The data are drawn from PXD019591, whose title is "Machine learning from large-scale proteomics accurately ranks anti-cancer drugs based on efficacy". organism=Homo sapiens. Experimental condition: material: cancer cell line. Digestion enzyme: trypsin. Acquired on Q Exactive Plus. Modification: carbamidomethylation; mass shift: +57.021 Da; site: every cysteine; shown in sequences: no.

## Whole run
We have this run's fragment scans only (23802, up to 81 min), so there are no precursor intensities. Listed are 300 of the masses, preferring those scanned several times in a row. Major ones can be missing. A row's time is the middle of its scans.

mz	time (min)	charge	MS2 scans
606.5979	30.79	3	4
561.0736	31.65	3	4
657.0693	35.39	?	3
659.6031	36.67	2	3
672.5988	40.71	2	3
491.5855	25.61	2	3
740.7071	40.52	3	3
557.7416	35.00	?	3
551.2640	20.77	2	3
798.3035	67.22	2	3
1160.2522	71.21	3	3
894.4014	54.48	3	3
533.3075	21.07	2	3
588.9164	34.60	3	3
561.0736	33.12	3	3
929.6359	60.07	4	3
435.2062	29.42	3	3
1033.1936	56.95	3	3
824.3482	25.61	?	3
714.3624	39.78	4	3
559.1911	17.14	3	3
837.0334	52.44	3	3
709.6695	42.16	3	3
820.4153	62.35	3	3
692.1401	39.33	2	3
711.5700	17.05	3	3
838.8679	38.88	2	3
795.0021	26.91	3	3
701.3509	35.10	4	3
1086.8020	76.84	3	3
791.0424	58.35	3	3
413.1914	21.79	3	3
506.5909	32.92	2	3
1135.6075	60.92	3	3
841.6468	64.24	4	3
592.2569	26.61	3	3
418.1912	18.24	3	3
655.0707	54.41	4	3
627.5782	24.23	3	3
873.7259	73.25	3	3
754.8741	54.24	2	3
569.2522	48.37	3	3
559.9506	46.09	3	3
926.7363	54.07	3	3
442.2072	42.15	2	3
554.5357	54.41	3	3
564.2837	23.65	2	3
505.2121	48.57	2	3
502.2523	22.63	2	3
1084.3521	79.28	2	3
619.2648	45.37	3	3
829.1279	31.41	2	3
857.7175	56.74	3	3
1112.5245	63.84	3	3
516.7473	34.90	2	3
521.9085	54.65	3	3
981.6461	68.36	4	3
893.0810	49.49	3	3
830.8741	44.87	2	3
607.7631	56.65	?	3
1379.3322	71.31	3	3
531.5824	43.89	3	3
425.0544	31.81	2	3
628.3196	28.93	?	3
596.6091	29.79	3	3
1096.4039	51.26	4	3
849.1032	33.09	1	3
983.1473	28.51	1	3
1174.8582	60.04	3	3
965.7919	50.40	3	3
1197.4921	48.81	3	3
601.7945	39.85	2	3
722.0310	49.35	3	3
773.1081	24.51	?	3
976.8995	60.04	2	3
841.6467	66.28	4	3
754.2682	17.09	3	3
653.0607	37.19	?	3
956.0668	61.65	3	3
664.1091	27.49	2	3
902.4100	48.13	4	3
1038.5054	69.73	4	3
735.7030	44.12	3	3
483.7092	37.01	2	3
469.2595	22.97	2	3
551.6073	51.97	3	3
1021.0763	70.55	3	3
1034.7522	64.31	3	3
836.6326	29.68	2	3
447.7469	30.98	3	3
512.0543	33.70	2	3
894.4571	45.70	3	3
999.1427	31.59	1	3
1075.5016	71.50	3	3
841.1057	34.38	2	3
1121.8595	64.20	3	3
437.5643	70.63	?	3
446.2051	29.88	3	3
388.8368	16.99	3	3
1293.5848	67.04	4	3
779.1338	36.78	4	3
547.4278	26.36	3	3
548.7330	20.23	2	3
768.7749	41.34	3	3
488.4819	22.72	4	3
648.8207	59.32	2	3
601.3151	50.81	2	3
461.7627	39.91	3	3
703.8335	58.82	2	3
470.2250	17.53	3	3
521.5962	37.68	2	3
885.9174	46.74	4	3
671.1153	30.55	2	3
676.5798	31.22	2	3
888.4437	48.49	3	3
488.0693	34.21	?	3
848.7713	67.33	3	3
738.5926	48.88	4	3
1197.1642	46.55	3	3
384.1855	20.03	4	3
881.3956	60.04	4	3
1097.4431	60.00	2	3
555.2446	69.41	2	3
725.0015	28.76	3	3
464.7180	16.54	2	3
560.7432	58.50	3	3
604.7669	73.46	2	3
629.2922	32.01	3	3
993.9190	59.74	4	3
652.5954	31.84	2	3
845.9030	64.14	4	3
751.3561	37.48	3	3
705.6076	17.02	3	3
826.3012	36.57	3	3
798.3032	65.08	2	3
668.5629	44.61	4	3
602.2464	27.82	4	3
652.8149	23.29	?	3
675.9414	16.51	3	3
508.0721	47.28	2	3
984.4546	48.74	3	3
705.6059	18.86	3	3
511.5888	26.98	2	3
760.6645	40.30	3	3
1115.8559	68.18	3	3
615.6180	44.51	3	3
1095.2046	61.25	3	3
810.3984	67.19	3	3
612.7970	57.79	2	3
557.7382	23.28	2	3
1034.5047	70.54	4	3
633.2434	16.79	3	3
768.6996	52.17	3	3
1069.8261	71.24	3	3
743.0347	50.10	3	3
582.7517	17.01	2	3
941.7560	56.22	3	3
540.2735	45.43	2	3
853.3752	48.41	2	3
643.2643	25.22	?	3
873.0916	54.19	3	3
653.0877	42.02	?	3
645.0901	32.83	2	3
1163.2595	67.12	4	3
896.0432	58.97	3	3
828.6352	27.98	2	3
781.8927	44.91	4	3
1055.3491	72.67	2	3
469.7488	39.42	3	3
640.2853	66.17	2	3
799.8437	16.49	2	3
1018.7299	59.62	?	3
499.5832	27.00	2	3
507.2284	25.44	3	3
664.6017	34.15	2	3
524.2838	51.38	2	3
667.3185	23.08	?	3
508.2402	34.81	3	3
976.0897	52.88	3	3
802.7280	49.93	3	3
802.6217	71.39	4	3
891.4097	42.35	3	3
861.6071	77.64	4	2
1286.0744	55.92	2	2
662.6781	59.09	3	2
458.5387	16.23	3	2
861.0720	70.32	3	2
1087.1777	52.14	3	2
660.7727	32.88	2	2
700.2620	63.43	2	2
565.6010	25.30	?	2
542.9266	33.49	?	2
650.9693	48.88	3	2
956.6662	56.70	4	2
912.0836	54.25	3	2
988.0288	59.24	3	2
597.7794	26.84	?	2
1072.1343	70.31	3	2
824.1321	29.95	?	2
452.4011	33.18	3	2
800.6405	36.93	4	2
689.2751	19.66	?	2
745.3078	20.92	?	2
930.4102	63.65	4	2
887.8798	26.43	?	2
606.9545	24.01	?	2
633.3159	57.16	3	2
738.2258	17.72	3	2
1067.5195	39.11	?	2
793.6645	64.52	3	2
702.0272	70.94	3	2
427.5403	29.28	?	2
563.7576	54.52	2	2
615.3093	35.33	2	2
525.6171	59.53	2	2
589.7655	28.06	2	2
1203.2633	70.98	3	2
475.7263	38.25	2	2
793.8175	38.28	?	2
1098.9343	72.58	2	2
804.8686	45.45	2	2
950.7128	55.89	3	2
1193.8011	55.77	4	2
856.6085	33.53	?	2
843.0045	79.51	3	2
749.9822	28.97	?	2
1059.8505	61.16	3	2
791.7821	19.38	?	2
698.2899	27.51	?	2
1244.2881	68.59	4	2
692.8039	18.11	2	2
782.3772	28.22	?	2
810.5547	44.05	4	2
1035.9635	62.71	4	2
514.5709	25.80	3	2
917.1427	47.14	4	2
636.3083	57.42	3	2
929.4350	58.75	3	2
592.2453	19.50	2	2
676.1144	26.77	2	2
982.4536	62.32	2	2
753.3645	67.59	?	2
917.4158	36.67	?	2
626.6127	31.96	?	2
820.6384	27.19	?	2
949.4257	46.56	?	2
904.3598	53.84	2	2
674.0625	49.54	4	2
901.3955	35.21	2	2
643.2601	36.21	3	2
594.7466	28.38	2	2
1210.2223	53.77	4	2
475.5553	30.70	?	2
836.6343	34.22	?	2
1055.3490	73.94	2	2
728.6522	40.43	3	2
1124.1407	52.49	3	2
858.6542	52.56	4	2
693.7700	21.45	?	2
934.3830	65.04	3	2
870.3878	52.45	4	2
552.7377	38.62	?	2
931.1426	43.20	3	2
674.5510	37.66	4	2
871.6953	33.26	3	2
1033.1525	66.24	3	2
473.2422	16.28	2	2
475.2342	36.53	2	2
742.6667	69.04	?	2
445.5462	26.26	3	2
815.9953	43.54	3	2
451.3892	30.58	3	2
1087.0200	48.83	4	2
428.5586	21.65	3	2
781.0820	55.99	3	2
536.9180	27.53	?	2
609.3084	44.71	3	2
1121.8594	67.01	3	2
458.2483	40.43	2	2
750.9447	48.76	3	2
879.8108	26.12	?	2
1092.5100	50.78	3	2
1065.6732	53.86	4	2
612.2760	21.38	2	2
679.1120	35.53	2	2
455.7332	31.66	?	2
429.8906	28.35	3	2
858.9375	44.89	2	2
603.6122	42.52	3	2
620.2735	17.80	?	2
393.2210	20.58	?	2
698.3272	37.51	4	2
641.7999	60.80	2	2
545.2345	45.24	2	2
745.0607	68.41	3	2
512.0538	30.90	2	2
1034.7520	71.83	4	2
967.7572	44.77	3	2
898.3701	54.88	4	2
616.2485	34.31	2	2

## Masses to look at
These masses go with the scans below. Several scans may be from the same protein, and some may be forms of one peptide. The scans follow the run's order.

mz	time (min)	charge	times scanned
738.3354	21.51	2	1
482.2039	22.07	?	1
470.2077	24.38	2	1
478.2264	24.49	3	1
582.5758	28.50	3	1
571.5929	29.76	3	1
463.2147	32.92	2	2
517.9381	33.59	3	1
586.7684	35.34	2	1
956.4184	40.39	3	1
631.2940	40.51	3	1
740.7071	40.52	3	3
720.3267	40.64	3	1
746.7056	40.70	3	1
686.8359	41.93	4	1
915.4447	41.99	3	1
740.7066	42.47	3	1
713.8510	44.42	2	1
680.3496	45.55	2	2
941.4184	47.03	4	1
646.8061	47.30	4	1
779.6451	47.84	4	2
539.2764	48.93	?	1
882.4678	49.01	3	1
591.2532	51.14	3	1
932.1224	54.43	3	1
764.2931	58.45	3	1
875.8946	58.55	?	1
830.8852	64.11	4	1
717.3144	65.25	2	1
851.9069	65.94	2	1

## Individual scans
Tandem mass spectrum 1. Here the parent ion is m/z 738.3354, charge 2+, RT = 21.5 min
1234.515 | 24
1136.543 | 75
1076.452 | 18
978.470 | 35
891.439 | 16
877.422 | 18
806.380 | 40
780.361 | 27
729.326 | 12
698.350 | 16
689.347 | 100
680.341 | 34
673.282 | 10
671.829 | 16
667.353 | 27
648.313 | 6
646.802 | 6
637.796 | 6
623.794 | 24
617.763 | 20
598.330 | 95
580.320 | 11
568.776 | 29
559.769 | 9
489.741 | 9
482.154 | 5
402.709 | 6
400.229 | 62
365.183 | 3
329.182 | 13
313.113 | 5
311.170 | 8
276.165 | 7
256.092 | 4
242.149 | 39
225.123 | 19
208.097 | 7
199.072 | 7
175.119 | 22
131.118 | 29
Assignments: 175.12 (y1 +R) | 400.23 (y3 +PQ) | 598.33 (y5 +PT) | 1234.52 (y11) | 617.76 (y11^2) | 242.15 (b2 +LQ) | 329.18 (b3 +S) | 580.32 (y5-H2O) | 667.35 (y6-H3PO4) | 402.71 (y7-H3PO4^2) | 891.44 (y8-H3PO4) | 1136.54 (y11-H3PO4) | 568.78 (y11-H3PO4^2) | 673.28 (y12-NH3^2) | 225.12 (b2-NH3) | 311.17 (b3-H2O) | 780.36 (b8-H3PO4) | 877.42 (b9-H3PO4) | 978.47 (b10-H3PO4) | 689.35 (parent-H3PO4^2) | 729.33 (parent-H2O^2)
Candidates, best first:
1. LQSASSHS(ph)PTPQR, probability 0.99
Protein: Dynamin-2 (DNM2, P50570)

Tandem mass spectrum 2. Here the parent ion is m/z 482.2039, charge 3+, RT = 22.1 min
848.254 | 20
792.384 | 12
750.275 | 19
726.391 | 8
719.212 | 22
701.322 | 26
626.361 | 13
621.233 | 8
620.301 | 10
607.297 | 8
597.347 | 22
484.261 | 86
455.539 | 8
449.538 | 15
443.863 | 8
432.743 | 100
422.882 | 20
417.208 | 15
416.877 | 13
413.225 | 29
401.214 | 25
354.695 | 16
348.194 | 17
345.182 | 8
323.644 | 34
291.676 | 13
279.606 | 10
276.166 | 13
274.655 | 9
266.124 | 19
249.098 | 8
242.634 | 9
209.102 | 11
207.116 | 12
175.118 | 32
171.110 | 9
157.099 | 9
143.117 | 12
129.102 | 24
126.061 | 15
Assignments: 175.12 (y1 +R) | 276.17 (y2 +T) | 413.23 (y3 +H) | 207.12 (y3^2) | 484.26 (y4 +A) | 242.63 (y4^2) | 597.35 (y5 +I) | 726.39 (y6 +E) | 266.12 (b2 +HQ) | 719.21 (b6) | 848.25 (b7 +E) | 354.70 (y6-H2O^2) | 249.10 (b2-NH3) | 621.23 (b6-H3PO4) | 750.28 (b7-H3PO4) | 209.10 (int. AH)
Candidates, best first:
1. HQS(ph)DGNEIAHTR, probability 0.99
Protein: Signal-induced proliferation-associated 1-like protein 1 (SIPA1L1, O43166)

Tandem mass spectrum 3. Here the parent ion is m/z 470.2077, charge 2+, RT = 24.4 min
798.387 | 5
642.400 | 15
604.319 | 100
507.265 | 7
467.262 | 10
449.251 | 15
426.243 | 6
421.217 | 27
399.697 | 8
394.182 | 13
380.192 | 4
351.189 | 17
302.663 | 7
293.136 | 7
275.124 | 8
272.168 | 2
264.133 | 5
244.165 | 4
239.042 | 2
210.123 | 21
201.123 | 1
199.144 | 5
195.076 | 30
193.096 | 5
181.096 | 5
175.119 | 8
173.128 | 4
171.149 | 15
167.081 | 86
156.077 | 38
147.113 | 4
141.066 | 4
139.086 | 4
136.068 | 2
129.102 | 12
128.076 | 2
Assignments: 156.08 (y1 +H) | 293.14 (y2 +H) | 394.18 (y3 +T) | 507.27 (y4 +I) | 604.32 (y5 +P) | 302.66 (y5^2) | 351.19 (y6^2 +P) | 239.04 (b2 +AS(ph)) | 275.12 (y2-H2O) | 141.07 (b2-H3PO4) | 421.22 (parent-H3PO4^2) | 449.25 (int. PITH)
Candidates, best first:
1. AS(ph)PPITHH, probability 0.99
Protein: Forkhead box protein P2 (FOXP2, O15409)

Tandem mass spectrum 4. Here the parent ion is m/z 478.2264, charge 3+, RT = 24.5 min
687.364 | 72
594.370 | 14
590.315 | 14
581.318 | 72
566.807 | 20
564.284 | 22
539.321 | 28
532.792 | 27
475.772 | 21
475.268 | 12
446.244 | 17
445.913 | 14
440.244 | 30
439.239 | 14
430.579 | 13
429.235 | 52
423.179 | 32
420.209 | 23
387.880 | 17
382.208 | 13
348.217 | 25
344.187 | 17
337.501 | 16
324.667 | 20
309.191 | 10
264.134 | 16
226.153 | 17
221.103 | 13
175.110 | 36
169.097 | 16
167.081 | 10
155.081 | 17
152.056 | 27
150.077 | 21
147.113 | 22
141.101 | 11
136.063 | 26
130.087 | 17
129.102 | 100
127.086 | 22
Assignments: 147.11 (y1 +K) | 420.21 (y4 +SGE) | 590.32 (y6 +AV) | 687.36 (y7 +P) | 344.19 (y7^2) | 129.10 (y1-H2O) | 130.09 (y1-NH3) | 566.81 (y11-H3PO4^2) | 423.18 (b4-H3PO4) | 324.67 (b6-H3PO4^2)
Candidates, best first:
1. AMHT(ph)PKPAVSGEK, probability 0.99
Protein: Proliferation marker protein Ki-67 (MKI67, P46013)

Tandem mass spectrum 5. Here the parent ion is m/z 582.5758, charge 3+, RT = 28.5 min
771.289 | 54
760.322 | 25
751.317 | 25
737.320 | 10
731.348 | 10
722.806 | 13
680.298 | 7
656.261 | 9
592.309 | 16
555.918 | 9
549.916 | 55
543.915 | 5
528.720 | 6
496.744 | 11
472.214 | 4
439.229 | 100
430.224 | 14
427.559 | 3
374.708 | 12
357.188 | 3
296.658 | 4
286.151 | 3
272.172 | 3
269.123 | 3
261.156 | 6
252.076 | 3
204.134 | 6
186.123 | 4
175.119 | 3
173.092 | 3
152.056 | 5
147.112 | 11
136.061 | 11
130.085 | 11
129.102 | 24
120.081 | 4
Assignments: 147.11 (y1 +K) | 204.13 (y2 +G) | 261.16 (y3 +G) | 592.31 (y6 +PSF) | 296.66 (y6^2) | 374.71 (y7^2 +R) | 439.23 (y8^2 +E) | 496.74 (y9^2 +D) | 357.19 (b3 +AER) | 472.21 (b4 +D) | 129.10 (y1-H2O) | 130.09 (y1-NH3) | 186.12 (y2-H2O) | 430.22 (y8-H2O^2) | 656.26 (b6-H3PO4) | 771.29 (b7-H3PO4) | 528.72 (b9-H3PO4^2) | 722.81 (b13-H3PO4^2) | 751.32 (b14-H3PO4^2) | 173.09 (a2) | 549.92 (parent-H3PO4^3) | 286.15 (int. ER) | 120.08 (imm F)
Candidates, best first:
1. AERDS(ph)DDERPSFGGK, probability 0.99
Protein: Tuftelin-interacting protein 11 (TFIP11, Q9UBB9)

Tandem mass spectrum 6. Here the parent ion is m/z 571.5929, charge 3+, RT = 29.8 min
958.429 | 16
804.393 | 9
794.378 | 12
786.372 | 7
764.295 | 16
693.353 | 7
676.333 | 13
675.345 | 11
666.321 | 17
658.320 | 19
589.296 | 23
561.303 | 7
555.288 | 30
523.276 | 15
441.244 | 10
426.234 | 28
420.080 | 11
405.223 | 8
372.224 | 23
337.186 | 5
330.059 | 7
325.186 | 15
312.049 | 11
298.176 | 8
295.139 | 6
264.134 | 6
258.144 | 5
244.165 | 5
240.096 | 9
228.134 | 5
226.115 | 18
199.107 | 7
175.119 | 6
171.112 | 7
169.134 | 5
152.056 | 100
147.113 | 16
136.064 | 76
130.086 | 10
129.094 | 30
Assignments: 147.11 (y1 +K) | 372.22 (y3 +PQ) | 199.11 (b2 +TP) | 298.18 (b3 +V) | 426.23 (b4 +Q) | 589.30 (b5 +Y) | 676.33 (b6 +S) | 804.39 (b7 +Q) | 130.09 (y1-NH3) | 258.14 (y2-NH3) | 441.24 (y4-H3PO4) | 555.29 (y5-H3PO4) | 764.30 (y6-NH3) | 658.32 (b6-H2O) | 786.37 (b7-H2O) | 171.11 (a2) | 561.30 (a5) | 325.19 (int. PVQ)
Candidates, best first:
1. TPVQYSQQQNS(ph)PQK, probability 0.98
Protein: Proliferation marker protein Ki-67 (MKI67, P46013)

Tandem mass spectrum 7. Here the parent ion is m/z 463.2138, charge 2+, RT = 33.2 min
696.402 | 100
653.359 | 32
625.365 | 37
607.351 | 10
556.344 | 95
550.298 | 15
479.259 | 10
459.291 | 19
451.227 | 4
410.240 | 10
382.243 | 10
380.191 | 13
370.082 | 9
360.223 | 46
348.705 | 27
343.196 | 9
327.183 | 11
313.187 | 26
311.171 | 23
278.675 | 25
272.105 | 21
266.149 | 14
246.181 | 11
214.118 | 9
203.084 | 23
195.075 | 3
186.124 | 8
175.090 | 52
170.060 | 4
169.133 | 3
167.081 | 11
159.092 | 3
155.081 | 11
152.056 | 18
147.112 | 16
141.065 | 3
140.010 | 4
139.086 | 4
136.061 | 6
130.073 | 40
Assignments: 147.11 (y1 +K) | 246.18 (y2 +V) | 360.22 (y3 +N) | 459.29 (y4 +V) | 556.34 (y5 +P) | 278.68 (y5^2) | 203.08 (b2 +MA) | 370.08 (b3 +S(ph)) | 343.20 (y3-NH3) | 625.37 (y6-H3PO4) | 313.19 (y6-H3PO4^2) | 696.40 (y7-H3PO4) | 348.71 (y7-H3PO4^2) | 272.11 (b3-H3PO4) | 175.09 (a2) | 186.12 (int. VN-CO) | 214.12 (int. VN) | 311.17 (int. PVN) | 410.24 (int. PVNV)
Candidates, best first:
1. MAS(ph)PVNVK, probability 0.99
Protein: Small membrane A-kinase anchor protein (C2orf88, Q9BSF0)

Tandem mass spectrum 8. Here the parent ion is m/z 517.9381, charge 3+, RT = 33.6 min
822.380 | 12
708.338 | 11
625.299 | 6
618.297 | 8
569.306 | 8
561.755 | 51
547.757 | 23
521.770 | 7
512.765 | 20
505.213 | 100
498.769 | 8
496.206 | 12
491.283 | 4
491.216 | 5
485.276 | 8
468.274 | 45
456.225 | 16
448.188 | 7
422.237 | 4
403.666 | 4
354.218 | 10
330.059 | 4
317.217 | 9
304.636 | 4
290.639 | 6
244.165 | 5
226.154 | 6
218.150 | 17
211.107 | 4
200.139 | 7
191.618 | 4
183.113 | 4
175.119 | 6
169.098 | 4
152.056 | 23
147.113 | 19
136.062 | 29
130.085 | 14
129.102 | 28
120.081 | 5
Assignments: 147.11 (y1 +K) | 218.15 (y2 +A) | 317.22 (y3 +V) | 304.64 (b5^2) | 448.19 (b8^2 +SEA) | 505.21 (b9^2 +N) | 561.76 (b10^2 +L) | 618.30 (b11^2 +I) | 129.10 (y1-H2O) | 130.09 (y1-NH3) | 200.14 (y2-H2O) | 191.62 (b3-H3PO4^2) | 403.67 (b7-H2O^2) | 456.23 (b9-H3PO4^2) | 496.21 (b9-H2O^2) | 512.77 (b10-H3PO4^2) | 569.31 (b11-H3PO4^2) | 485.28 (parent-H3PO4^3)
Candidates, best first:
1. RRS(ph)GASEANLIVAK, probability 0.98
Protein: Proliferation marker protein Ki-67 (MKI67, P46013)

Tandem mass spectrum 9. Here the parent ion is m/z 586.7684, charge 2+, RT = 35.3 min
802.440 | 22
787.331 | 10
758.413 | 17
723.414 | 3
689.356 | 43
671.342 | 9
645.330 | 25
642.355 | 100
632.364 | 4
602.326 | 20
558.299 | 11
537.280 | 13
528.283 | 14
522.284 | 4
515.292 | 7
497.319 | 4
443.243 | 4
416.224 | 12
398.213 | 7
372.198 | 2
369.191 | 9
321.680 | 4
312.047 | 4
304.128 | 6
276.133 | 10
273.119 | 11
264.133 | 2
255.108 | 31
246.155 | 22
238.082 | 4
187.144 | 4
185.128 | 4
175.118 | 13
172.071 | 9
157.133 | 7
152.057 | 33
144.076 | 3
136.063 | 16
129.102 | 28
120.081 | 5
Assignments: 175.12 (y1 +R) | 246.16 (y2 +A) | 787.33 (y7) | 172.07 (b2 +NG) | 273.12 (b3 +T) | 416.22 (y4-H3PO4) | 515.29 (y5-H3PO4) | 602.33 (y6-H3PO4) | 689.36 (y7-H3PO4) | 802.44 (y8-H3PO4) | 255.11 (b3-H2O) | 144.08 (a2)
Candidates, best first:
1. NGTLSSVTS(ph)AR, probability 0.70
2. NGTLSSVT(ph)SAR, probability 0.25
Too few site-determining ions to place the modification firmly.
Protein: Endothelial cell-selective adhesion molecule (ESAM, Q96AP7)

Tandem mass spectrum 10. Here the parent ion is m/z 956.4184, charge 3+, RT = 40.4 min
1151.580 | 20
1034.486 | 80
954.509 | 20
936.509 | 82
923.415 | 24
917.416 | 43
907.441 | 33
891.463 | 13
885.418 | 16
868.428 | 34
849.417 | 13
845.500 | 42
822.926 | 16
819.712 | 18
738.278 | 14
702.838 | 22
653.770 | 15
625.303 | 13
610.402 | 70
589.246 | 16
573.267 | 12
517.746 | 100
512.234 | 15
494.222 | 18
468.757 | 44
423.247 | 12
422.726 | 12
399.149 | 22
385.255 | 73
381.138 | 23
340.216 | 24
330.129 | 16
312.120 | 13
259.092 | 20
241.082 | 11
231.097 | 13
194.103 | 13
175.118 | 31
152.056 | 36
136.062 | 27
Assignments: 175.12 (y1 +R) | 385.26 (y3 +PI) | 610.40 (y5 +PK) | 1034.49 (y8 +PCS(ph)) | 517.75 (y8^2) | 917.42 (y16^2) | 259.09 (b2 +EE) | 330.13 (b3 +A) | 340.22 (y6-H3PO4^2) | 936.51 (y8-H3PO4) | 468.76 (y8-H3PO4^2) | 868.43 (y16-H3PO4^2) | 241.08 (b2-H2O) | 312.12 (b3-H2O) | 399.15 (b4-H2O) | 512.23 (b5-H2O) | 231.10 (a2)
Candidates, best first:
1. EEASLLS(ph)HSPGTSNQSQPCS(ph)PKPIR, probability 0.40
2. EEASLLSHS(ph)PGTSNQSQPCS(ph)PKPIR, probability 0.35
3. EEAS(ph)LLSHSPGTSNQSQPCS(ph)PKPIR, probability 0.15
Too few site-determining ions to place the modification firmly.
Protein: mRNA (2'-O-methyladenosine-N(6)-)-methyltransferase (PCIF1, Q9H4Z3)

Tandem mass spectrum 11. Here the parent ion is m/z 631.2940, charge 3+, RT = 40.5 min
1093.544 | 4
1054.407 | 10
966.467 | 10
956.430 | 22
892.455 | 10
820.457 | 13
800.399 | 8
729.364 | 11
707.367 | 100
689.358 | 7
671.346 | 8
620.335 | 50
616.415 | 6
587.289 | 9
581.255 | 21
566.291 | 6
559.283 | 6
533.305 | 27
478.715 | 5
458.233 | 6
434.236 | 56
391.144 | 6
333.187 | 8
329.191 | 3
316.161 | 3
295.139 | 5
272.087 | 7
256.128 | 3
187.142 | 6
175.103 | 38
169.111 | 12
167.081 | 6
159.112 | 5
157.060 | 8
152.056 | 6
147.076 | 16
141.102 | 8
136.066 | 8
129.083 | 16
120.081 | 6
Assignments: 333.19 (y3 +SAR) | 434.24 (y4 +T) | 533.31 (y5 +V) | 620.34 (y6 +S) | 707.37 (y7 +S) | 820.46 (y8 +L) | 391.14 (b4) | 316.16 (y3-NH3) | 689.36 (y7-H2O) | 157.06 (b2-H2O) | 272.09 (b3-H2O) | 1054.41 (b10-H2O) | 147.08 (a2)
Candidates, best first:
1. SSDTISKN(deam)GT(ph)LSSVTSAR, probability 0.65
2. SSDTIS(ph)KNGTLSSVTSAR as its M+1 isotope, probability 0.10
3. S(ph)SDTISKNGTLSSVTSAR as its M+1 isotope, probability 0.05
Protein: Endothelial cell-selective adhesion molecule (ESAM, Q96AP7)

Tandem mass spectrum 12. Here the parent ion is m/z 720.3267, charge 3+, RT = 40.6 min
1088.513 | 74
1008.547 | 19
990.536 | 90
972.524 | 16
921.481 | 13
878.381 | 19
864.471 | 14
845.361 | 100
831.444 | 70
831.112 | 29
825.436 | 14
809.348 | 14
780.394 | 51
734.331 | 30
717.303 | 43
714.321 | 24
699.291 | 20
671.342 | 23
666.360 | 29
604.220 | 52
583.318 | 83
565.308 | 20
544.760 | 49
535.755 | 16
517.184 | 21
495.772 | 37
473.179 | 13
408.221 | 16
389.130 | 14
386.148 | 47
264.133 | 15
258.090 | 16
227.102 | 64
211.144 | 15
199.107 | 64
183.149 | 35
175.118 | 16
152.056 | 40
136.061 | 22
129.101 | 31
Assignments: 583.32 (y5) | 878.38 (y7 +NT(ph)) | 1088.51 (y9 +PI) | 544.76 (y9^2) | 389.13 (b3 +MPC) | 517.18 (b4 +Q) | 604.22 (b5 +S) | 717.30 (b6 +L) | 845.36 (b7 +Q) | 129.10 (y1-H2O) | 565.31 (y5-H2O) | 666.36 (y6-H3PO4) | 780.39 (y7-H3PO4) | 990.54 (y9-H3PO4) | 495.77 (y9-H3PO4^2) | 535.76 (y9-H2O^2) | 699.29 (b6-H2O) | 714.32 (parent-H2O^3) | 183.15 (int. PI-CO) | 199.11 (int. PT) | 211.14 (int. PI) | 227.10 (int. PE) | 258.09 (int. PC) | 386.15 (int. PCQ) | 473.18 (int. PCQS)
Candidates, best first:
1. MPCQSLQPEPINT(ph)PTHTK, probability 0.85
2. MPCQSLQPEPINTPT(ph)HTK, probability 0.05
Too few site-determining ions to place the modification firmly.
Protein: Proliferation marker protein Ki-67 (MKI67, P46013)

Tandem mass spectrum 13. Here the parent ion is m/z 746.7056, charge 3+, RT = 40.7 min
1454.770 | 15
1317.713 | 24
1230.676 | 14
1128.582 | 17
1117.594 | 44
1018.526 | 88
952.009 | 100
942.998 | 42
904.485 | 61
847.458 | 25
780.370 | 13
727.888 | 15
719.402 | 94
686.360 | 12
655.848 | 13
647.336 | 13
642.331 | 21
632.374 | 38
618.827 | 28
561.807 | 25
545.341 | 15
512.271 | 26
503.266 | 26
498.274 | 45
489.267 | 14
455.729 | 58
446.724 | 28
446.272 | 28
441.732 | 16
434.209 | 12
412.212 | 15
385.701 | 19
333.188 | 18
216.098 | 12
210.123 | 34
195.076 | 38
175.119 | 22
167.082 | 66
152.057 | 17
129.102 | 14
Assignments: 175.12 (y1 +R) | 333.19 (y3 +SA) | 446.27 (y4 +L) | 545.34 (y5 +V) | 632.37 (y6 +S) | 719.40 (y7 +S) | 847.46 (y8 +Q) | 904.49 (y9 +G) | 1018.53 (y10 +N) | 1117.59 (y11 +V) | 1230.68 (y12 +I) | 1317.71 (y13 +S) | 1454.77 (y14 +H) | 727.89 (y14^2) | 952.01 (y18^2) | 943.00 (y18-H2O^2) | 686.36 (b7-H3PO4) | 412.21 (b8-H3PO4^2) | 455.73 (b9-H3PO4^2) | 512.27 (b10-H3PO4^2) | 561.81 (b11-H3PO4^2) | 618.83 (b12-H3PO4^2) | 647.34 (b13-H3PO4^2) | 216.10 (int. QS)
Candidates, best first:
1. AS(ph)PPITHHSIVNGQSSVLSAR, probability 0.95
Protein: Forkhead box protein P2 (FOXP2, O15409)

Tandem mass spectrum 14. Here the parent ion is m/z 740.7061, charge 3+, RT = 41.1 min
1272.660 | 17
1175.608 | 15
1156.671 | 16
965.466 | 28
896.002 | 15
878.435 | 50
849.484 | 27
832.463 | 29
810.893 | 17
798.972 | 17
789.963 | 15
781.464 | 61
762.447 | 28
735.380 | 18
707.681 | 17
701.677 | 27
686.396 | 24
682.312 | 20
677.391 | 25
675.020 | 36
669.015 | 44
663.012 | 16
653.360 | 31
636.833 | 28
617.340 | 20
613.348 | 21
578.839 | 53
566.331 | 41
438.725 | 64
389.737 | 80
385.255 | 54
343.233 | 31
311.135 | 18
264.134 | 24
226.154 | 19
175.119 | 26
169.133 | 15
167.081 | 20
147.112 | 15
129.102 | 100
Assignments: 147.11 (y1 +K) | 343.23 (y3 +PV) | 682.31 (y6 +GTT(ph)) | 878.44 (y8 +PV) | 965.47 (y9 +S) | 1175.61 (y11 +PL) | 1272.66 (y12 +P) | 636.83 (y12^2) | 653.36 (b7) | 781.46 (b8 +K) | 129.10 (y1-H2O) | 566.33 (int. PSGPVK)
Candidates, best first:
1. KSPSGPVKS(ph)PPLSPVGTT(ph)PVK, probability 0.70
2. KSPSGPVKS(ph)PPLSPVGT(ph)TPVK, probability 0.20
Too few site-determining ions to place the modification firmly.
Protein: Ashwin (C2orf49, Q9BVC5)

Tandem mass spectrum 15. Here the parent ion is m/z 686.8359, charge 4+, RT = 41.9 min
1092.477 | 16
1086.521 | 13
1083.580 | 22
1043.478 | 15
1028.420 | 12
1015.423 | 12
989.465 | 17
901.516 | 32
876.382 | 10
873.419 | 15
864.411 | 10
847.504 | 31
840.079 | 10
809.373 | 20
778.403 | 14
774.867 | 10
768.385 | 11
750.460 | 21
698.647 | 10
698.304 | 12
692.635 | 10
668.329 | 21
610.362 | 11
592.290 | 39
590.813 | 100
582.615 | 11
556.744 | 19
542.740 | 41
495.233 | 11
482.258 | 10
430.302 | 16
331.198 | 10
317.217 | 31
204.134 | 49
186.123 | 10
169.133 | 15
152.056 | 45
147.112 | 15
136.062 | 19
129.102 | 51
Assignments: 147.11 (y1 +K) | 204.13 (y2 +G) | 317.22 (y3 +I) | 430.30 (y4 +I) | 901.52 (y8) | 774.87 (y14^2) | 610.36 (b6) | 129.10 (y1-H2O) | 186.12 (y2-H2O) | 809.37 (y15-H2O^2) | 873.42 (b17-H3PO4^2) | 1092.48 (b20-H2O^2) | 482.26 (int. PVGEV)
Candidates, best first:
1. KPVGEVHSQFSTGHANS(ph)PCTIIIGK, probability 0.55
2. KPVGEVHS(ph)QFSTGHANSPCTIIIGK, probability 0.25
3. KPVGEVHSQFST(ph)GHANSPCTIIIGK, probability 0.05
Too few site-determining ions to place the modification firmly.
Protein: Proliferation marker protein Ki-67 (MKI67, P46013)

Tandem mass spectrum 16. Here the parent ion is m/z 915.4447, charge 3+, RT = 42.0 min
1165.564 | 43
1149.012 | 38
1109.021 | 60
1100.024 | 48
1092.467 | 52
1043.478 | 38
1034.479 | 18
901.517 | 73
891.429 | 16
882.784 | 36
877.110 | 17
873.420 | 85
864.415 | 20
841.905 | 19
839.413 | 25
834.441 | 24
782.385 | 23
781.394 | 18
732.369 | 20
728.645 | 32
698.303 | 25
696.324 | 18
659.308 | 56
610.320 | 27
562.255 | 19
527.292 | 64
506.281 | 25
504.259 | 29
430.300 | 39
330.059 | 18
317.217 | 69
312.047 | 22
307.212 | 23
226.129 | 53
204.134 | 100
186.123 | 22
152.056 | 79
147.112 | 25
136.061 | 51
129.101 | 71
Assignments: 147.11 (y1 +K) | 204.13 (y2 +G) | 317.22 (y3 +I) | 430.30 (y4 +I) | 901.52 (y8) | 834.44 (b8) | 129.10 (y1-H2O) | 186.12 (y2-H2O) | 307.21 (b3-H2O) | 873.42 (b17-H3PO4^2) | 1092.47 (b20-H2O^2) | 1109.02 (b21-H3PO4^2) | 1149.01 (b21-H2O^2) | 1165.56 (b22-H3PO4^2) | 882.78 (parent-H3PO4^3)
Candidates, best first:
1. KPVGEVHSQFSTGHANS(ph)PCTIIIGK, probability 0.85
Protein: Proliferation marker protein Ki-67 (MKI67, P46013)

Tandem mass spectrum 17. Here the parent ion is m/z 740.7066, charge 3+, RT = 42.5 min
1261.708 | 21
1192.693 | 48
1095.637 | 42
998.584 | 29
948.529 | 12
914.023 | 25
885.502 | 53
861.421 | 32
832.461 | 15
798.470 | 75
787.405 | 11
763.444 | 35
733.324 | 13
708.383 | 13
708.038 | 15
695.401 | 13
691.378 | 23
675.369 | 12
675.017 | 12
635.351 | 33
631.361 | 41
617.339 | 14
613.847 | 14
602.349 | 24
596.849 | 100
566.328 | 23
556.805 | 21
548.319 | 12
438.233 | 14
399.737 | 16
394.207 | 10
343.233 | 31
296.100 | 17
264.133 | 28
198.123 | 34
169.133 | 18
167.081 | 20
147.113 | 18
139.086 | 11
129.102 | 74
Assignments: 147.11 (y1 +K) | 343.23 (y3 +PV) | 602.35 (y6 +GTT) | 798.47 (y8 +PV) | 399.74 (y8^2) | 885.50 (y9 +S) | 998.58 (y10 +L) | 1095.64 (y11 +P) | 548.32 (y11^2) | 1192.69 (y12 +P) | 596.85 (y12^2) | 296.10 (b2 +KS(ph)) | 733.32 (b7) | 861.42 (b8 +K) | 129.10 (y1-H2O) | 1261.71 (y13-H3PO4) | 631.36 (y13-H3PO4^2) | 695.40 (y14-H3PO4^2) | 914.02 (y19-H3PO4^2) | 198.12 (b2-H3PO4) | 635.35 (b7-H3PO4) | 763.44 (b8-H3PO4) | 438.23 (int. PSGPV) | 566.33 (int. PSGPVK)
Candidates, best first:
1. KS(ph)PSGPVKS(ph)PPLSPVGTTPVK, probability 0.98
Protein: Ashwin (C2orf49, Q9BVC5)

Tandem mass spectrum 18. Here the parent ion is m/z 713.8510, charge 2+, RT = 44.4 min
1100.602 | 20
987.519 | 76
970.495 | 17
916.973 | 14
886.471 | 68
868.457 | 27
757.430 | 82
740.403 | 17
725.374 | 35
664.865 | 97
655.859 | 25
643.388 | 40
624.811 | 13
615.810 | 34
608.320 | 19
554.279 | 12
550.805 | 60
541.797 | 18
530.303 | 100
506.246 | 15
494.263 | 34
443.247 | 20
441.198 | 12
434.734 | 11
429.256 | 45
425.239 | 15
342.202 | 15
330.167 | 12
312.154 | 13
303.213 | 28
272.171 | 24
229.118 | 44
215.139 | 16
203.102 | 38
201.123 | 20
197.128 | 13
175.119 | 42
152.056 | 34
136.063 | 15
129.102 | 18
Assignments: 175.12 (y1 +R) | 303.21 (y2 +K) | 229.12 (b2 +LD) | 342.20 (b3 +L) | 443.25 (b4 +T) | 429.26 (y4-H3PO4) | 530.30 (y5-H3PO4) | 643.39 (y6-H3PO4) | 757.43 (y7-H3PO4) | 886.47 (y8-H3PO4) | 987.52 (y9-H3PO4) | 494.26 (y9-H3PO4^2) | 1100.60 (y10-H3PO4) | 550.81 (y10-H3PO4^2) | 608.32 (y11-H3PO4^2) | 425.24 (b4-H2O) | 554.28 (b5-H2O) | 201.12 (a2) | 664.87 (parent-H3PO4^2) | 197.13 (int. LT-H2O) | 215.14 (int. LT) | 312.15 (int. DLT-H2O) | 330.17 (int. DLT)
Candidates, best first:
1. LDLTENLTGS(ph)KR, probability 0.98
Protein: Proliferation marker protein Ki-67 (MKI67, P46013)

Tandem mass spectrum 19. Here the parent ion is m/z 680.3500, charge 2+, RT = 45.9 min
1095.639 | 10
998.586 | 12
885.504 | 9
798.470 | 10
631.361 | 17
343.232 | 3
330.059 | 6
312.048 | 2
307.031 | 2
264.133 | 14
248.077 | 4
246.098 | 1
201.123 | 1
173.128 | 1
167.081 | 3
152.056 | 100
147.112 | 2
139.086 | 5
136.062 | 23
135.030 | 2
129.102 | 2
Compared with scan 17, the neutral mass is about 860.41 Da lighter. Shared peaks include scan 17's y1, y3, y8, y9, y10 and y11.
Assignments: 147.11 (y1 +K) | 343.23 (y3 +PV) | 798.47 (y8) | 885.50 (y9 +S) | 998.59 (y10 +L) | 1095.64 (y11 +P) | 129.10 (y1-H2O) | 167.08 (b2-H3PO4) | 264.13 (b3-H3PO4) | 631.36 (parent-H3PO4^2)
Candidates, best first:
1. S(ph)PPLSPVGTTPVK, probability 0.99
Protein: Ashwin (C2orf49, Q9BVC5)

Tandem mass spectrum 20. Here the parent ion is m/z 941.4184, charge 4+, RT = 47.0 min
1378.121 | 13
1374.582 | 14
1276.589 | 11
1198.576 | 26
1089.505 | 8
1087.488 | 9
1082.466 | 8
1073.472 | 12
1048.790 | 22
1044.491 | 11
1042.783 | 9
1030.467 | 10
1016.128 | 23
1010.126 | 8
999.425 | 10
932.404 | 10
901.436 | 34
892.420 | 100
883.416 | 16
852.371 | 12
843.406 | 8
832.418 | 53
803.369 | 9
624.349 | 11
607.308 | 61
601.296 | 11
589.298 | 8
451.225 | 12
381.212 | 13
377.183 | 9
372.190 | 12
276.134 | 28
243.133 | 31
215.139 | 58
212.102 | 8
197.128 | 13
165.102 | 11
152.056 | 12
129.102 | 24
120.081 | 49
Assignments: 381.21 (y3 +SFK) | 607.31 (y5 +PE) | 832.42 (y7 +PQ) | 999.43 (y8 +S(ph)) | 1374.58 (y11 +SCK) | 1048.79 (y27^3) | 1082.47 (y28^3 +T) | 243.13 (b2 +EL) | 852.37 (b15^2) | 1030.47 (b18^2 +DKI) | 129.10 (y1-H2O) | 589.30 (y5-H2O) | 901.44 (y8-H3PO4) | 451.23 (y8-H3PO4^2) | 1276.59 (y11-H3PO4) | 803.37 (y14-H3PO4^2) | 1089.51 (y19-H3PO4^2) | 1198.58 (y21-H3PO4^2) | 1378.12 (y24-H3PO4^2) | 372.19 (b3-H2O) | 601.30 (b5-H2O) | 892.42 (b8-H2O) | 215.14 (a2) | 276.13 (int. FQ) | 377.18 (int. FQT) | 120.08 (imm F)
Candidates, best first:
1. ELFQTPGHTEESMTDDKITEVSCKS(ph)PQPESFK, probability 0.90
Protein: Proliferation marker protein Ki-67 (MKI67, P46013)

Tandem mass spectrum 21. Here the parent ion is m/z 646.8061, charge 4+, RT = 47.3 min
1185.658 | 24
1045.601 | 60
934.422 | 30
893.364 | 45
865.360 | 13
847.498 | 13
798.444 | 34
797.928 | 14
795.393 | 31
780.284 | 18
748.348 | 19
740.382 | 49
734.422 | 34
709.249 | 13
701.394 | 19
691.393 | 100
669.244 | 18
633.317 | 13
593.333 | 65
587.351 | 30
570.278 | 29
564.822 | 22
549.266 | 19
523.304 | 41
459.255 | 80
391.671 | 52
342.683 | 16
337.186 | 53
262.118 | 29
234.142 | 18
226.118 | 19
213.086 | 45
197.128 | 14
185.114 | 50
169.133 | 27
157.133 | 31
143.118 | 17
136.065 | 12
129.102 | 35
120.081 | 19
Assignments: 234.14 (y2 +SK) | 459.26 (y4 +PQ) | 587.35 (y5 +K) | 734.42 (y6 +F) | 847.50 (y7 +I) | 1045.60 (y9 +PT) | 523.30 (y9^2) | 740.38 (y13^2) | 893.36 (b7) | 129.10 (y1-H2O) | 564.82 (y10-H3PO4^2) | 1185.66 (y11-H3PO4) | 593.33 (y11-H3PO4^2) | 633.32 (y11-H2O^2) | 691.39 (y13-H3PO4^2) | 570.28 (b5-H3PO4) | 795.39 (b7-H3PO4) | 157.13 (a2) | 169.13 (int. PV-CO) | 197.13 (int. PV) | 213.09 (int. PD) | 226.12 (int. PQ) | 120.08 (imm F)
Candidates, best first:
1. IACRS(ph)PQPDPVGT(ph)PTIFKPQSK, probability 0.99
Protein: Proliferation marker protein Ki-67 (MKI67, P46013)

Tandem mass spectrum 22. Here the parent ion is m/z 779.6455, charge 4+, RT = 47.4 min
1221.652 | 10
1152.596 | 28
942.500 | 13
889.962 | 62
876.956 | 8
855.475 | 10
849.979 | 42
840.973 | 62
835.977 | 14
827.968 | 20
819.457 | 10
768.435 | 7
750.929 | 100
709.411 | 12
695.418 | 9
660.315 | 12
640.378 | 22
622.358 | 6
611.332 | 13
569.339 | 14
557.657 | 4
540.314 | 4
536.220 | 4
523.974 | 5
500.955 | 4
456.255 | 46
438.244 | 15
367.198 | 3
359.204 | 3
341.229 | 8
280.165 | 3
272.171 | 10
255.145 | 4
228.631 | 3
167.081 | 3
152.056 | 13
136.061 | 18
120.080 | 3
Assignments: 272.17 (y2 +PR) | 359.20 (y3 +S) | 456.26 (y4 +P) | 228.63 (y4^2) | 569.34 (y5 +L) | 640.38 (y6 +A) | 768.44 (y7 +Q) | 942.50 (y9 +SS) | 660.32 (y12^2 +PS(ph)L) | 341.23 (b3 +ALR) | 540.31 (b10^2) | 709.41 (b14^2) | 255.15 (y2-NH3) | 438.24 (y4-H2O) | 1221.65 (y12-H3PO4) | 611.33 (y12-H3PO4^2) | 750.93 (b15-H3PO4^2) | 849.98 (b17-H3PO4^2) | 889.96 (b17-H2O^2)
Candidates, best first:
1. ALRPPHGPPRPGALT(ph)PTPS(ph)LSSQALPSPR, probability 0.80
Protein: Endothelial cell-selective adhesion molecule (ESAM, Q96AP7), if the peptide is right

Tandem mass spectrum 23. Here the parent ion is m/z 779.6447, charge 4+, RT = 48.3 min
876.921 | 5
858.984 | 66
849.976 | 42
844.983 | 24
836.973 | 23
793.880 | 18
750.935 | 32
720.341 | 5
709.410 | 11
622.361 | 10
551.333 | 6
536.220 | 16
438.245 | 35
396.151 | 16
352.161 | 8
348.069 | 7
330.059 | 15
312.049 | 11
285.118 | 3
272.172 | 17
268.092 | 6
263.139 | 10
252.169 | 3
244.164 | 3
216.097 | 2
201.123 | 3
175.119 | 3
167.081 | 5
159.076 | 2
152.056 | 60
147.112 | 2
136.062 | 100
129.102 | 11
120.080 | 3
Assignments: 175.12 (y1 +R) | 272.17 (y2 +P) | 536.22 (y4 +PS(ph)) | 720.34 (y6 +AL) | 709.41 (b14^2) | 438.25 (y4-H3PO4) | 551.33 (y5-H3PO4) | 622.36 (y6-H3PO4) | 352.16 (y6-NH3^2) | 750.94 (b15-H3PO4^2) | 849.98 (b17-H3PO4^2)
Candidates, best first:
1. ALRPPHGPPRPGALT(ph)PTPSLSSQALPS(ph)PR, probability 0.55
2. ALRPPHGPPRPGALTPTPSLS(ph)SQALPS(ph)PR, probability 0.10
3. ALRPPHGPPRPGALTPTPSLSS(ph)QALPS(ph)PR, probability 0.05
4. ALRPPHGPPRPGALTPT(ph)PSLSSQALPS(ph)PR, probability 0.05
Too few site-determining ions to place the modification firmly.
Protein: Endothelial cell-selective adhesion molecule (ESAM, Q96AP7)

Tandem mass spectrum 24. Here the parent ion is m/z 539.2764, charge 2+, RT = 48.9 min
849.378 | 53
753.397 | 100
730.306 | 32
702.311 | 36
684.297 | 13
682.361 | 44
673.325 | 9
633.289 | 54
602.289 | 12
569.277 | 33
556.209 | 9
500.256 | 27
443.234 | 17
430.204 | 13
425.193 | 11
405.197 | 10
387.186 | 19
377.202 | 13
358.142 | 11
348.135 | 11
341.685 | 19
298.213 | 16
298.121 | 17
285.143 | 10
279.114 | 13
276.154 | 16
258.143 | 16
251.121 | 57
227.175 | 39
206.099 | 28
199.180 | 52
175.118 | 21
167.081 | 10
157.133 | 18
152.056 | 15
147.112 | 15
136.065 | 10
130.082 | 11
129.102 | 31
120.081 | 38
Assignments: 175.12 (y1 +R) | 443.23 (y5) | 500.26 (y6 +G) | 227.18 (b2 +LL) | 298.21 (b3 +A) | 569.28 (y7-H3PO4) | 285.14 (y7-H3PO4^2) | 682.36 (y8-H3PO4) | 341.69 (y8-H3PO4^2) | 753.40 (y9-H3PO4) | 377.20 (y9-H3PO4^2) | 199.18 (a2)
Candidates, best first:
1. LLALS(ph)GPGGGR, probability 0.99
Protein: Pinin (PNN, Q9H307)

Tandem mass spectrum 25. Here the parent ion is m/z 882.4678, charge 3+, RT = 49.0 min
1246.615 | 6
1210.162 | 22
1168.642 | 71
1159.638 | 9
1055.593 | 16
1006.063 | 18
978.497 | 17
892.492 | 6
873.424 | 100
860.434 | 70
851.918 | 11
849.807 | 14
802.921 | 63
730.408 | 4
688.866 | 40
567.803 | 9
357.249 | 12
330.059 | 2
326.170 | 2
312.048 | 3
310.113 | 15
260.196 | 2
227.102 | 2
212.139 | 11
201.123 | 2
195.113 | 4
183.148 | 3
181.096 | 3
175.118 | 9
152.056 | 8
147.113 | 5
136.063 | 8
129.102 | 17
Assignments: 147.11 (y1 +K) | 260.20 (y2 +I) | 357.25 (y3 +P) | 730.41 (y7) | 892.49 (y17^2) | 1006.06 (y19^2 +VQ) | 1055.59 (y20^2 +V) | 1168.64 (y22^2 +PE) | 310.11 (b2 +KT(ph)) | 129.10 (y1-H2O) | 1159.64 (y22-H2O^2) | 1210.16 (y23-H3PO4^2) | 212.14 (b2-H3PO4) | 849.81 (parent-H3PO4^3) | 326.17 (int. PEV)
Candidates, best first:
1. KT(ph)PEVVQSTRPIIEGSISQGTPIK, probability 0.90
Protein: Nuclear receptor corepressor 1 (NCOR1, O75376)

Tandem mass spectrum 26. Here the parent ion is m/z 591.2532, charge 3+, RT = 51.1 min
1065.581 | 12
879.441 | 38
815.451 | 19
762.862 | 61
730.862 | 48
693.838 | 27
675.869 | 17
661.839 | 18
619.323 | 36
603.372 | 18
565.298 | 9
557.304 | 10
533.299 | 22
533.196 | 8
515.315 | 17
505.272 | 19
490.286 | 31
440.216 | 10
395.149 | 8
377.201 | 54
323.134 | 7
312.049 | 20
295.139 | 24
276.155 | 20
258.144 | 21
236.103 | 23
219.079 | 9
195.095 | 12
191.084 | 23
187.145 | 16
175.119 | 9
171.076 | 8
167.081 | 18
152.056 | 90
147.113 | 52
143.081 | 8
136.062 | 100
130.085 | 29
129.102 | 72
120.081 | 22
Assignments: 147.11 (y1 +K) | 276.16 (y2 +E) | 377.20 (y3 +T) | 490.29 (y4 +L) | 603.37 (y5 +I) | 879.44 (y7 +EM(ox)) | 565.30 (y9^2 +HI) | 693.84 (y11^2 +PC) | 219.08 (b2 +MS) | 129.10 (y1-H2O) | 130.09 (y1-NH3) | 258.14 (y2-H2O) | 815.45 (y7-CH4SO) | 533.30 (y9-CH4SO^2) | 661.84 (y11-CH4SO^2) | 191.08 (a2) | 395.15 (int. PCH)
Candidates, best first:
1. MSS(ph)PCHIEM(ox)ILTEK, probability 0.95
Protein: Large ribosomal subunit protein uL22 (RPL17, P18621)

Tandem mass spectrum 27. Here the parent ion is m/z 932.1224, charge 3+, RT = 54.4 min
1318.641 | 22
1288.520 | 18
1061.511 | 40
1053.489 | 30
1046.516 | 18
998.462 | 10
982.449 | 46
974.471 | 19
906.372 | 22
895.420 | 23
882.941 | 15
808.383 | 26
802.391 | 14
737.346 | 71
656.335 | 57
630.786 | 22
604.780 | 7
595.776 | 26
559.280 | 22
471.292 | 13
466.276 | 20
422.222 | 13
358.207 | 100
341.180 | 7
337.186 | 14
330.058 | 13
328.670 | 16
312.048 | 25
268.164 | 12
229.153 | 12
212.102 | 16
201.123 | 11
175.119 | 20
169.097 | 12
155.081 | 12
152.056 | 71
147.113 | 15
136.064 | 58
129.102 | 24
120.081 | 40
Assignments: 147.11 (y1 +K) | 358.21 (y3 +PN) | 471.29 (y4 +I) | 802.39 (y7 +SED) | 974.47 (y9 +AT) | 1061.51 (y10 +S) | 1318.64 (y13 +SGI) | 559.28 (b5) | 656.34 (b6 +P) | 328.67 (b6^2) | 129.10 (y1-H2O) | 341.18 (y3-NH3) | 906.37 (b8-H2O) | 630.79 (b12-H2O^2) | 201.12 (a2) | 268.16 (int. PGL)
Candidates, best first:
1. EVSSRPST(ph)PGLSVVSGISATSEDIPNK, probability 0.45
2. EVSSRPS(ph)TPGLSVVSGISATSEDIPNK, probability 0.35
Too few site-determining ions to place the modification firmly.
Protein: GTPase-activating protein and VPS9 domain-containing protein 1 (GAPVD1, Q14C86), if the peptide is right

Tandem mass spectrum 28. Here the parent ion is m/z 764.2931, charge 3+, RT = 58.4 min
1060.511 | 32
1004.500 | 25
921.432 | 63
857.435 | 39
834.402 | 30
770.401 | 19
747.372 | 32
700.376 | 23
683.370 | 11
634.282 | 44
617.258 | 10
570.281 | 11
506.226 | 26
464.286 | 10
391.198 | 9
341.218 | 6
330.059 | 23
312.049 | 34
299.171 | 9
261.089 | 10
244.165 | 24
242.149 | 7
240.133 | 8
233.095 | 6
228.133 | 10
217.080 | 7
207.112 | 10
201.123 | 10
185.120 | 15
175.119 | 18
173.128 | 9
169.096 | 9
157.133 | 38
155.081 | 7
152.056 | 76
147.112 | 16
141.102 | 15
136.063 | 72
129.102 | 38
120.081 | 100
Assignments: 147.11 (y1 +K) | 244.17 (y2 +P) | 391.20 (y3 +M(ox)) | 506.23 (y4 +D) | 634.28 (y5 +Q) | 747.37 (y6 +L) | 834.40 (y7 +S) | 921.43 (y8 +S) | 129.10 (y1-H2O) | 617.26 (y5-NH3) | 683.37 (y6-CH4SO) | 770.40 (y7-CH4SO) | 857.44 (y8-CH4SO) | 1004.50 (y9-CH4SO) | 169.10 (b2-H3PO4) | 240.13 (b3-H3PO4) | 120.08 (imm F)
Candidates, best first:
1. S(ph)VAS(ph)NQSEMEFSSLQDM(ox)PK, probability 0.50
2. S(ph)VASNQS(ph)EMEFSSLQDM(ox)PK, probability 0.40
3. SVAS(ph)NQS(ph)EMEFSSLQDM(ox)PK, probability 0.05
Too few site-determining ions to place the modification firmly.
Protein: Cell cycle and apoptosis regulator protein 2 (CCAR2, Q8N163)

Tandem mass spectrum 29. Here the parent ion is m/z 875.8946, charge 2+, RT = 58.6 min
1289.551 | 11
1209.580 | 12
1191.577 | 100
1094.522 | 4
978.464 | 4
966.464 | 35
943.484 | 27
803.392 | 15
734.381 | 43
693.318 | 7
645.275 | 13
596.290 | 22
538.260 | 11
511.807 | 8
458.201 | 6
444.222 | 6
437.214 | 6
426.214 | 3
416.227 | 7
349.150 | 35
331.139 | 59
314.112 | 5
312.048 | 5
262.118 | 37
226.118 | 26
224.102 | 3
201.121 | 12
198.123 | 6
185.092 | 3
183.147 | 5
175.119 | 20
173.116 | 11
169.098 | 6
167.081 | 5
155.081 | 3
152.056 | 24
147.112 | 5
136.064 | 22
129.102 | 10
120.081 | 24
Assignments: 175.12 (y1 +R) | 437.21 (y3 +FD) | 538.26 (y4 +T) | 734.38 (y6 +PV) | 1289.55 (y10) | 645.28 (y10^2) | 262.12 (b2 +FN) | 349.15 (b3 +S) | 966.46 (y8-H3PO4) | 1094.52 (y9-H3PO4) | 1191.58 (y10-H3PO4) | 596.29 (y10-H3PO4^2) | 331.14 (b3-H2O) | 444.22 (b4-H2O) | 198.12 (int. PQ-CO) | 201.12 (int. SL) | 226.12 (int. PQ) | 120.08 (imm F)
Candidates, best first:
1. FNSLPQYS(ph)PVTFDR, probability 0.99
Protein: HMG box transcription factor BBX (BBX, Q8WY36)

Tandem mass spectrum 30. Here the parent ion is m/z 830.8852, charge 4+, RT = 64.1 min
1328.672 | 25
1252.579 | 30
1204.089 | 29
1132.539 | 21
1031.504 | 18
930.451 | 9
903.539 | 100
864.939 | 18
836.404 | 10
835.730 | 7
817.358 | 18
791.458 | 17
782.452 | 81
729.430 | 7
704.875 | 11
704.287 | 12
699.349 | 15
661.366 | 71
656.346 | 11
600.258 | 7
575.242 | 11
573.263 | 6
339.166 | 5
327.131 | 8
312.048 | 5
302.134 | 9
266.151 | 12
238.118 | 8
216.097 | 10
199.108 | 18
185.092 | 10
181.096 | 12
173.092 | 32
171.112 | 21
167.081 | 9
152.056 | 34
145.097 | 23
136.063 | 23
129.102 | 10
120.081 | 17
Assignments: 575.24 (y4) | 704.29 (y5 +E) | 817.36 (y6 +L) | 930.45 (y7 +L) | 1031.50 (y8 +T) | 1132.54 (y9 +T) | 1328.67 (y11 +PV) | 835.73 (y22^3) | 173.09 (b2 +TA) | 302.13 (b3 +E) | 1252.58 (b24^2) | 129.10 (y1-H2O) | 699.35 (y12-H3PO4^2) | 1204.09 (y22-H3PO4^2) | 600.26 (b6-H2O) | 145.10 (a2) | 120.08 (imm F)
Candidates, best first:
1. TAESQTPTPSATSFFSGKS(ph)PVTTLLECMHK, probability 0.85
Protein: Double-stranded RNA-specific adenosine deaminase (ADAR, P55265)

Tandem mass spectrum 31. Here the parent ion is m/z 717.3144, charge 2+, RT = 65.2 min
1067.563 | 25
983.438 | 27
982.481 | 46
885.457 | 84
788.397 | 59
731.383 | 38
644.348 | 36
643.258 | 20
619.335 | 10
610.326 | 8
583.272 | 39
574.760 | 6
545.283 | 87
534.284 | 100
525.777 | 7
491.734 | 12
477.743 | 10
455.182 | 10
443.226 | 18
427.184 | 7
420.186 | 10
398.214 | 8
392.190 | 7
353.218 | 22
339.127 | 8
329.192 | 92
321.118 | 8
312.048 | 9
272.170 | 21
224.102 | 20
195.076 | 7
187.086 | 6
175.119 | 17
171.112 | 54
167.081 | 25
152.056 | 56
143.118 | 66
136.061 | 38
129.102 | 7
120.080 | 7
Assignments: 175.12 (y1 +R) | 329.19 (y3 +PG) | 643.26 (y5 +FS(ph)) | 983.44 (y9) | 171.11 (b2 +AV) | 398.21 (y4-H3PO4) | 545.28 (y5-H3PO4) | 644.35 (y6-H3PO4) | 731.38 (y7-H3PO4) | 788.40 (y8-H3PO4) | 885.46 (y9-H3PO4) | 443.23 (y9-H3PO4^2) | 583.27 (y11-H3PO4^2) | 353.22 (b4-H3PO4) | 143.12 (a2) | 120.08 (imm F)
Candidates, best first:
1. AVLS(ph)PGSVFS(ph)PGR, probability 0.99
Protein: Inositol-trisphosphate 3-kinase B (ITPKB, P27987)

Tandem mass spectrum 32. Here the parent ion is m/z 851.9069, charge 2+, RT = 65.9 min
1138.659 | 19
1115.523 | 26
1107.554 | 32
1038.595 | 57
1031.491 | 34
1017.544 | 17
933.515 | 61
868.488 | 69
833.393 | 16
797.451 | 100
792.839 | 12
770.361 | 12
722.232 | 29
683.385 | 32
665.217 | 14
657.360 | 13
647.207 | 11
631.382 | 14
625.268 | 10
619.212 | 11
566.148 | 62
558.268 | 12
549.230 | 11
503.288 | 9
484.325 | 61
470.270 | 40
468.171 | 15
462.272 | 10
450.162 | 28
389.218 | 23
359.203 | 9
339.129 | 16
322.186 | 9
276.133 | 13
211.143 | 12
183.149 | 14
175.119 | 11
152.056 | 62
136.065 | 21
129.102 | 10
Assignments: 175.12 (y1 +R) | 484.33 (y4 +PVL) | 797.45 (y7 +PTD) | 868.49 (y8 +A) | 1038.60 (y10 +GL) | 566.15 (b5) | 665.22 (b6 +V) | 722.23 (b7 +G) | 339.13 (b4-H3PO4) | 468.17 (b5-H3PO4) | 647.21 (b6-H2O)
Candidates, best first:
1. (pyro)-QTS(ph)GEVGLAPTDPVLR, probability 0.50
2. (pyro)-QT(ph)SGEVGLAPTDPVLR, probability 0.45
Too few site-determining ions to place the modification firmly.
Protein: E3 ubiquitin-protein ligase RNF169 (RNF169, Q8NCN4)

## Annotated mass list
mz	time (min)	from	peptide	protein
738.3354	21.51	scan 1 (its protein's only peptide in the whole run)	LQSASSHS(ph)PTPQR	DNM2 (rests on one peptide)
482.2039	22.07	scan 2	HQS(ph)DGNEIAHTR	SIPA1L1
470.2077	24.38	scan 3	AS(ph)PPITHH	FOXP2
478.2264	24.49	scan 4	AMHT(ph)PKPAVSGEK	MKI67
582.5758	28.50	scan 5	AERDS(ph)DDERPSFGGK	TFIP11
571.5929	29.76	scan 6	TPVQYSQQQNS(ph)PQK	MKI67
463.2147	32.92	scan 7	MAS(ph)PVNVK	C2orf88
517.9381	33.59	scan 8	RRS(ph)GASEANLIVAK	MKI67
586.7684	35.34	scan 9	NGTLSSVTS(ph)AR (site uncertain)	ESAM
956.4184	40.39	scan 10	EEASLLS(ph)HSPGTSNQSQPCS(ph)PKPIR (site uncertain)	PCIF1
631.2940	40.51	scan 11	SSDTISKN(deam)GT(ph)LSSVTSAR (modification uncertain)	ESAM
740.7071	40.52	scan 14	KSPSGPVKS(ph)PPLSPVGTT(ph)PVK (site uncertain)	C2orf49
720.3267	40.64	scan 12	MPCQSLQPEPINT(ph)PTHTK (site uncertain)	MKI67
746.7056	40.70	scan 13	AS(ph)PPITHHSIVNGQSSVLSAR	FOXP2
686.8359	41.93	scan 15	KPVGEVHSQFSTGHANS(ph)PCTIIIGK (site uncertain)	MKI67
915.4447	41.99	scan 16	KPVGEVHSQFSTGHANS(ph)PCTIIIGK	MKI67
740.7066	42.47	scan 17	KS(ph)PSGPVKS(ph)PPLSPVGTTPVK	C2orf49
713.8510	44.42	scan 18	LDLTENLTGS(ph)KR	MKI67
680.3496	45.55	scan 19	S(ph)PPLSPVGTTPVK	C2orf49
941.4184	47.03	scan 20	ELFQTPGHTEESMTDDKITEVSCKS(ph)PQPESFK	MKI67
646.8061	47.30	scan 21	IACRS(ph)PQPDPVGT(ph)PTIFKPQSK	MKI67
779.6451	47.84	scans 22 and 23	ALRPPHGPPRPGALT(ph)PTPS(ph)LSSQALPSPR (uncertain)	ESAM, if the peptide is right
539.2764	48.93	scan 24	LLALS(ph)GPGGGR	PNN
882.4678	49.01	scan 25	KT(ph)PEVVQSTRPIIEGSISQGTPIK	NCOR1
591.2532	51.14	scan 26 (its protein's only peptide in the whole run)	MSS(ph)PCHIEM(ox)ILTEK	RPL17 (rests on one peptide)
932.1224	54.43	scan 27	EVSSRPST(ph)PGLSVVSGISATSEDIPNK (only a guess)	GAPVD1, if the peptide is right
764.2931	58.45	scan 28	S(ph)VAS(ph)NQSEMEFSSLQDM(ox)PK (site uncertain)	CCAR2
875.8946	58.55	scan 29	FNSLPQYS(ph)PVTFDR	BBX
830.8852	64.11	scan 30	TAESQTPTPSATSFFSGKS(ph)PVTTLLECMHK	ADAR
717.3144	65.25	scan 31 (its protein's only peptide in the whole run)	AVLS(ph)PGSVFS(ph)PGR	ITPKB (rests on one peptide)
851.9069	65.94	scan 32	(pyro)-QTS(ph)GEVGLAPTDPVLR (site uncertain)	RNF169

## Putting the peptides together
- Scans 3 and 13: 2 peptides of Forkhead box protein P2 (FOXP2, O15409). These scans cover residues 307-327 of its 715 residues.
- Scans 4, 6, 8, 12, 15, 16, 18, 20 and 21: 8 peptides of Proliferation marker protein Ki-67 (MKI67, P46013). These scans cover residues 347-360, 646-659, 697-721, 1005-1022, 1320-1331, 1537-1549, 2219-2240 and 2442-2473 of its 3256 residues.
- Scans 9, 11 and 23: 3 peptides of Endothelial cell-selective adhesion molecule (ESAM, Q96AP7). These scans cover residues 300-346 of its 390 residues. Scan 22 may belong here too.
- Scans 14, 17 and 19: 2 peptides of Ashwin (C2orf49, Q9BVC5). These scans cover residues 181-201 of its 232 residues.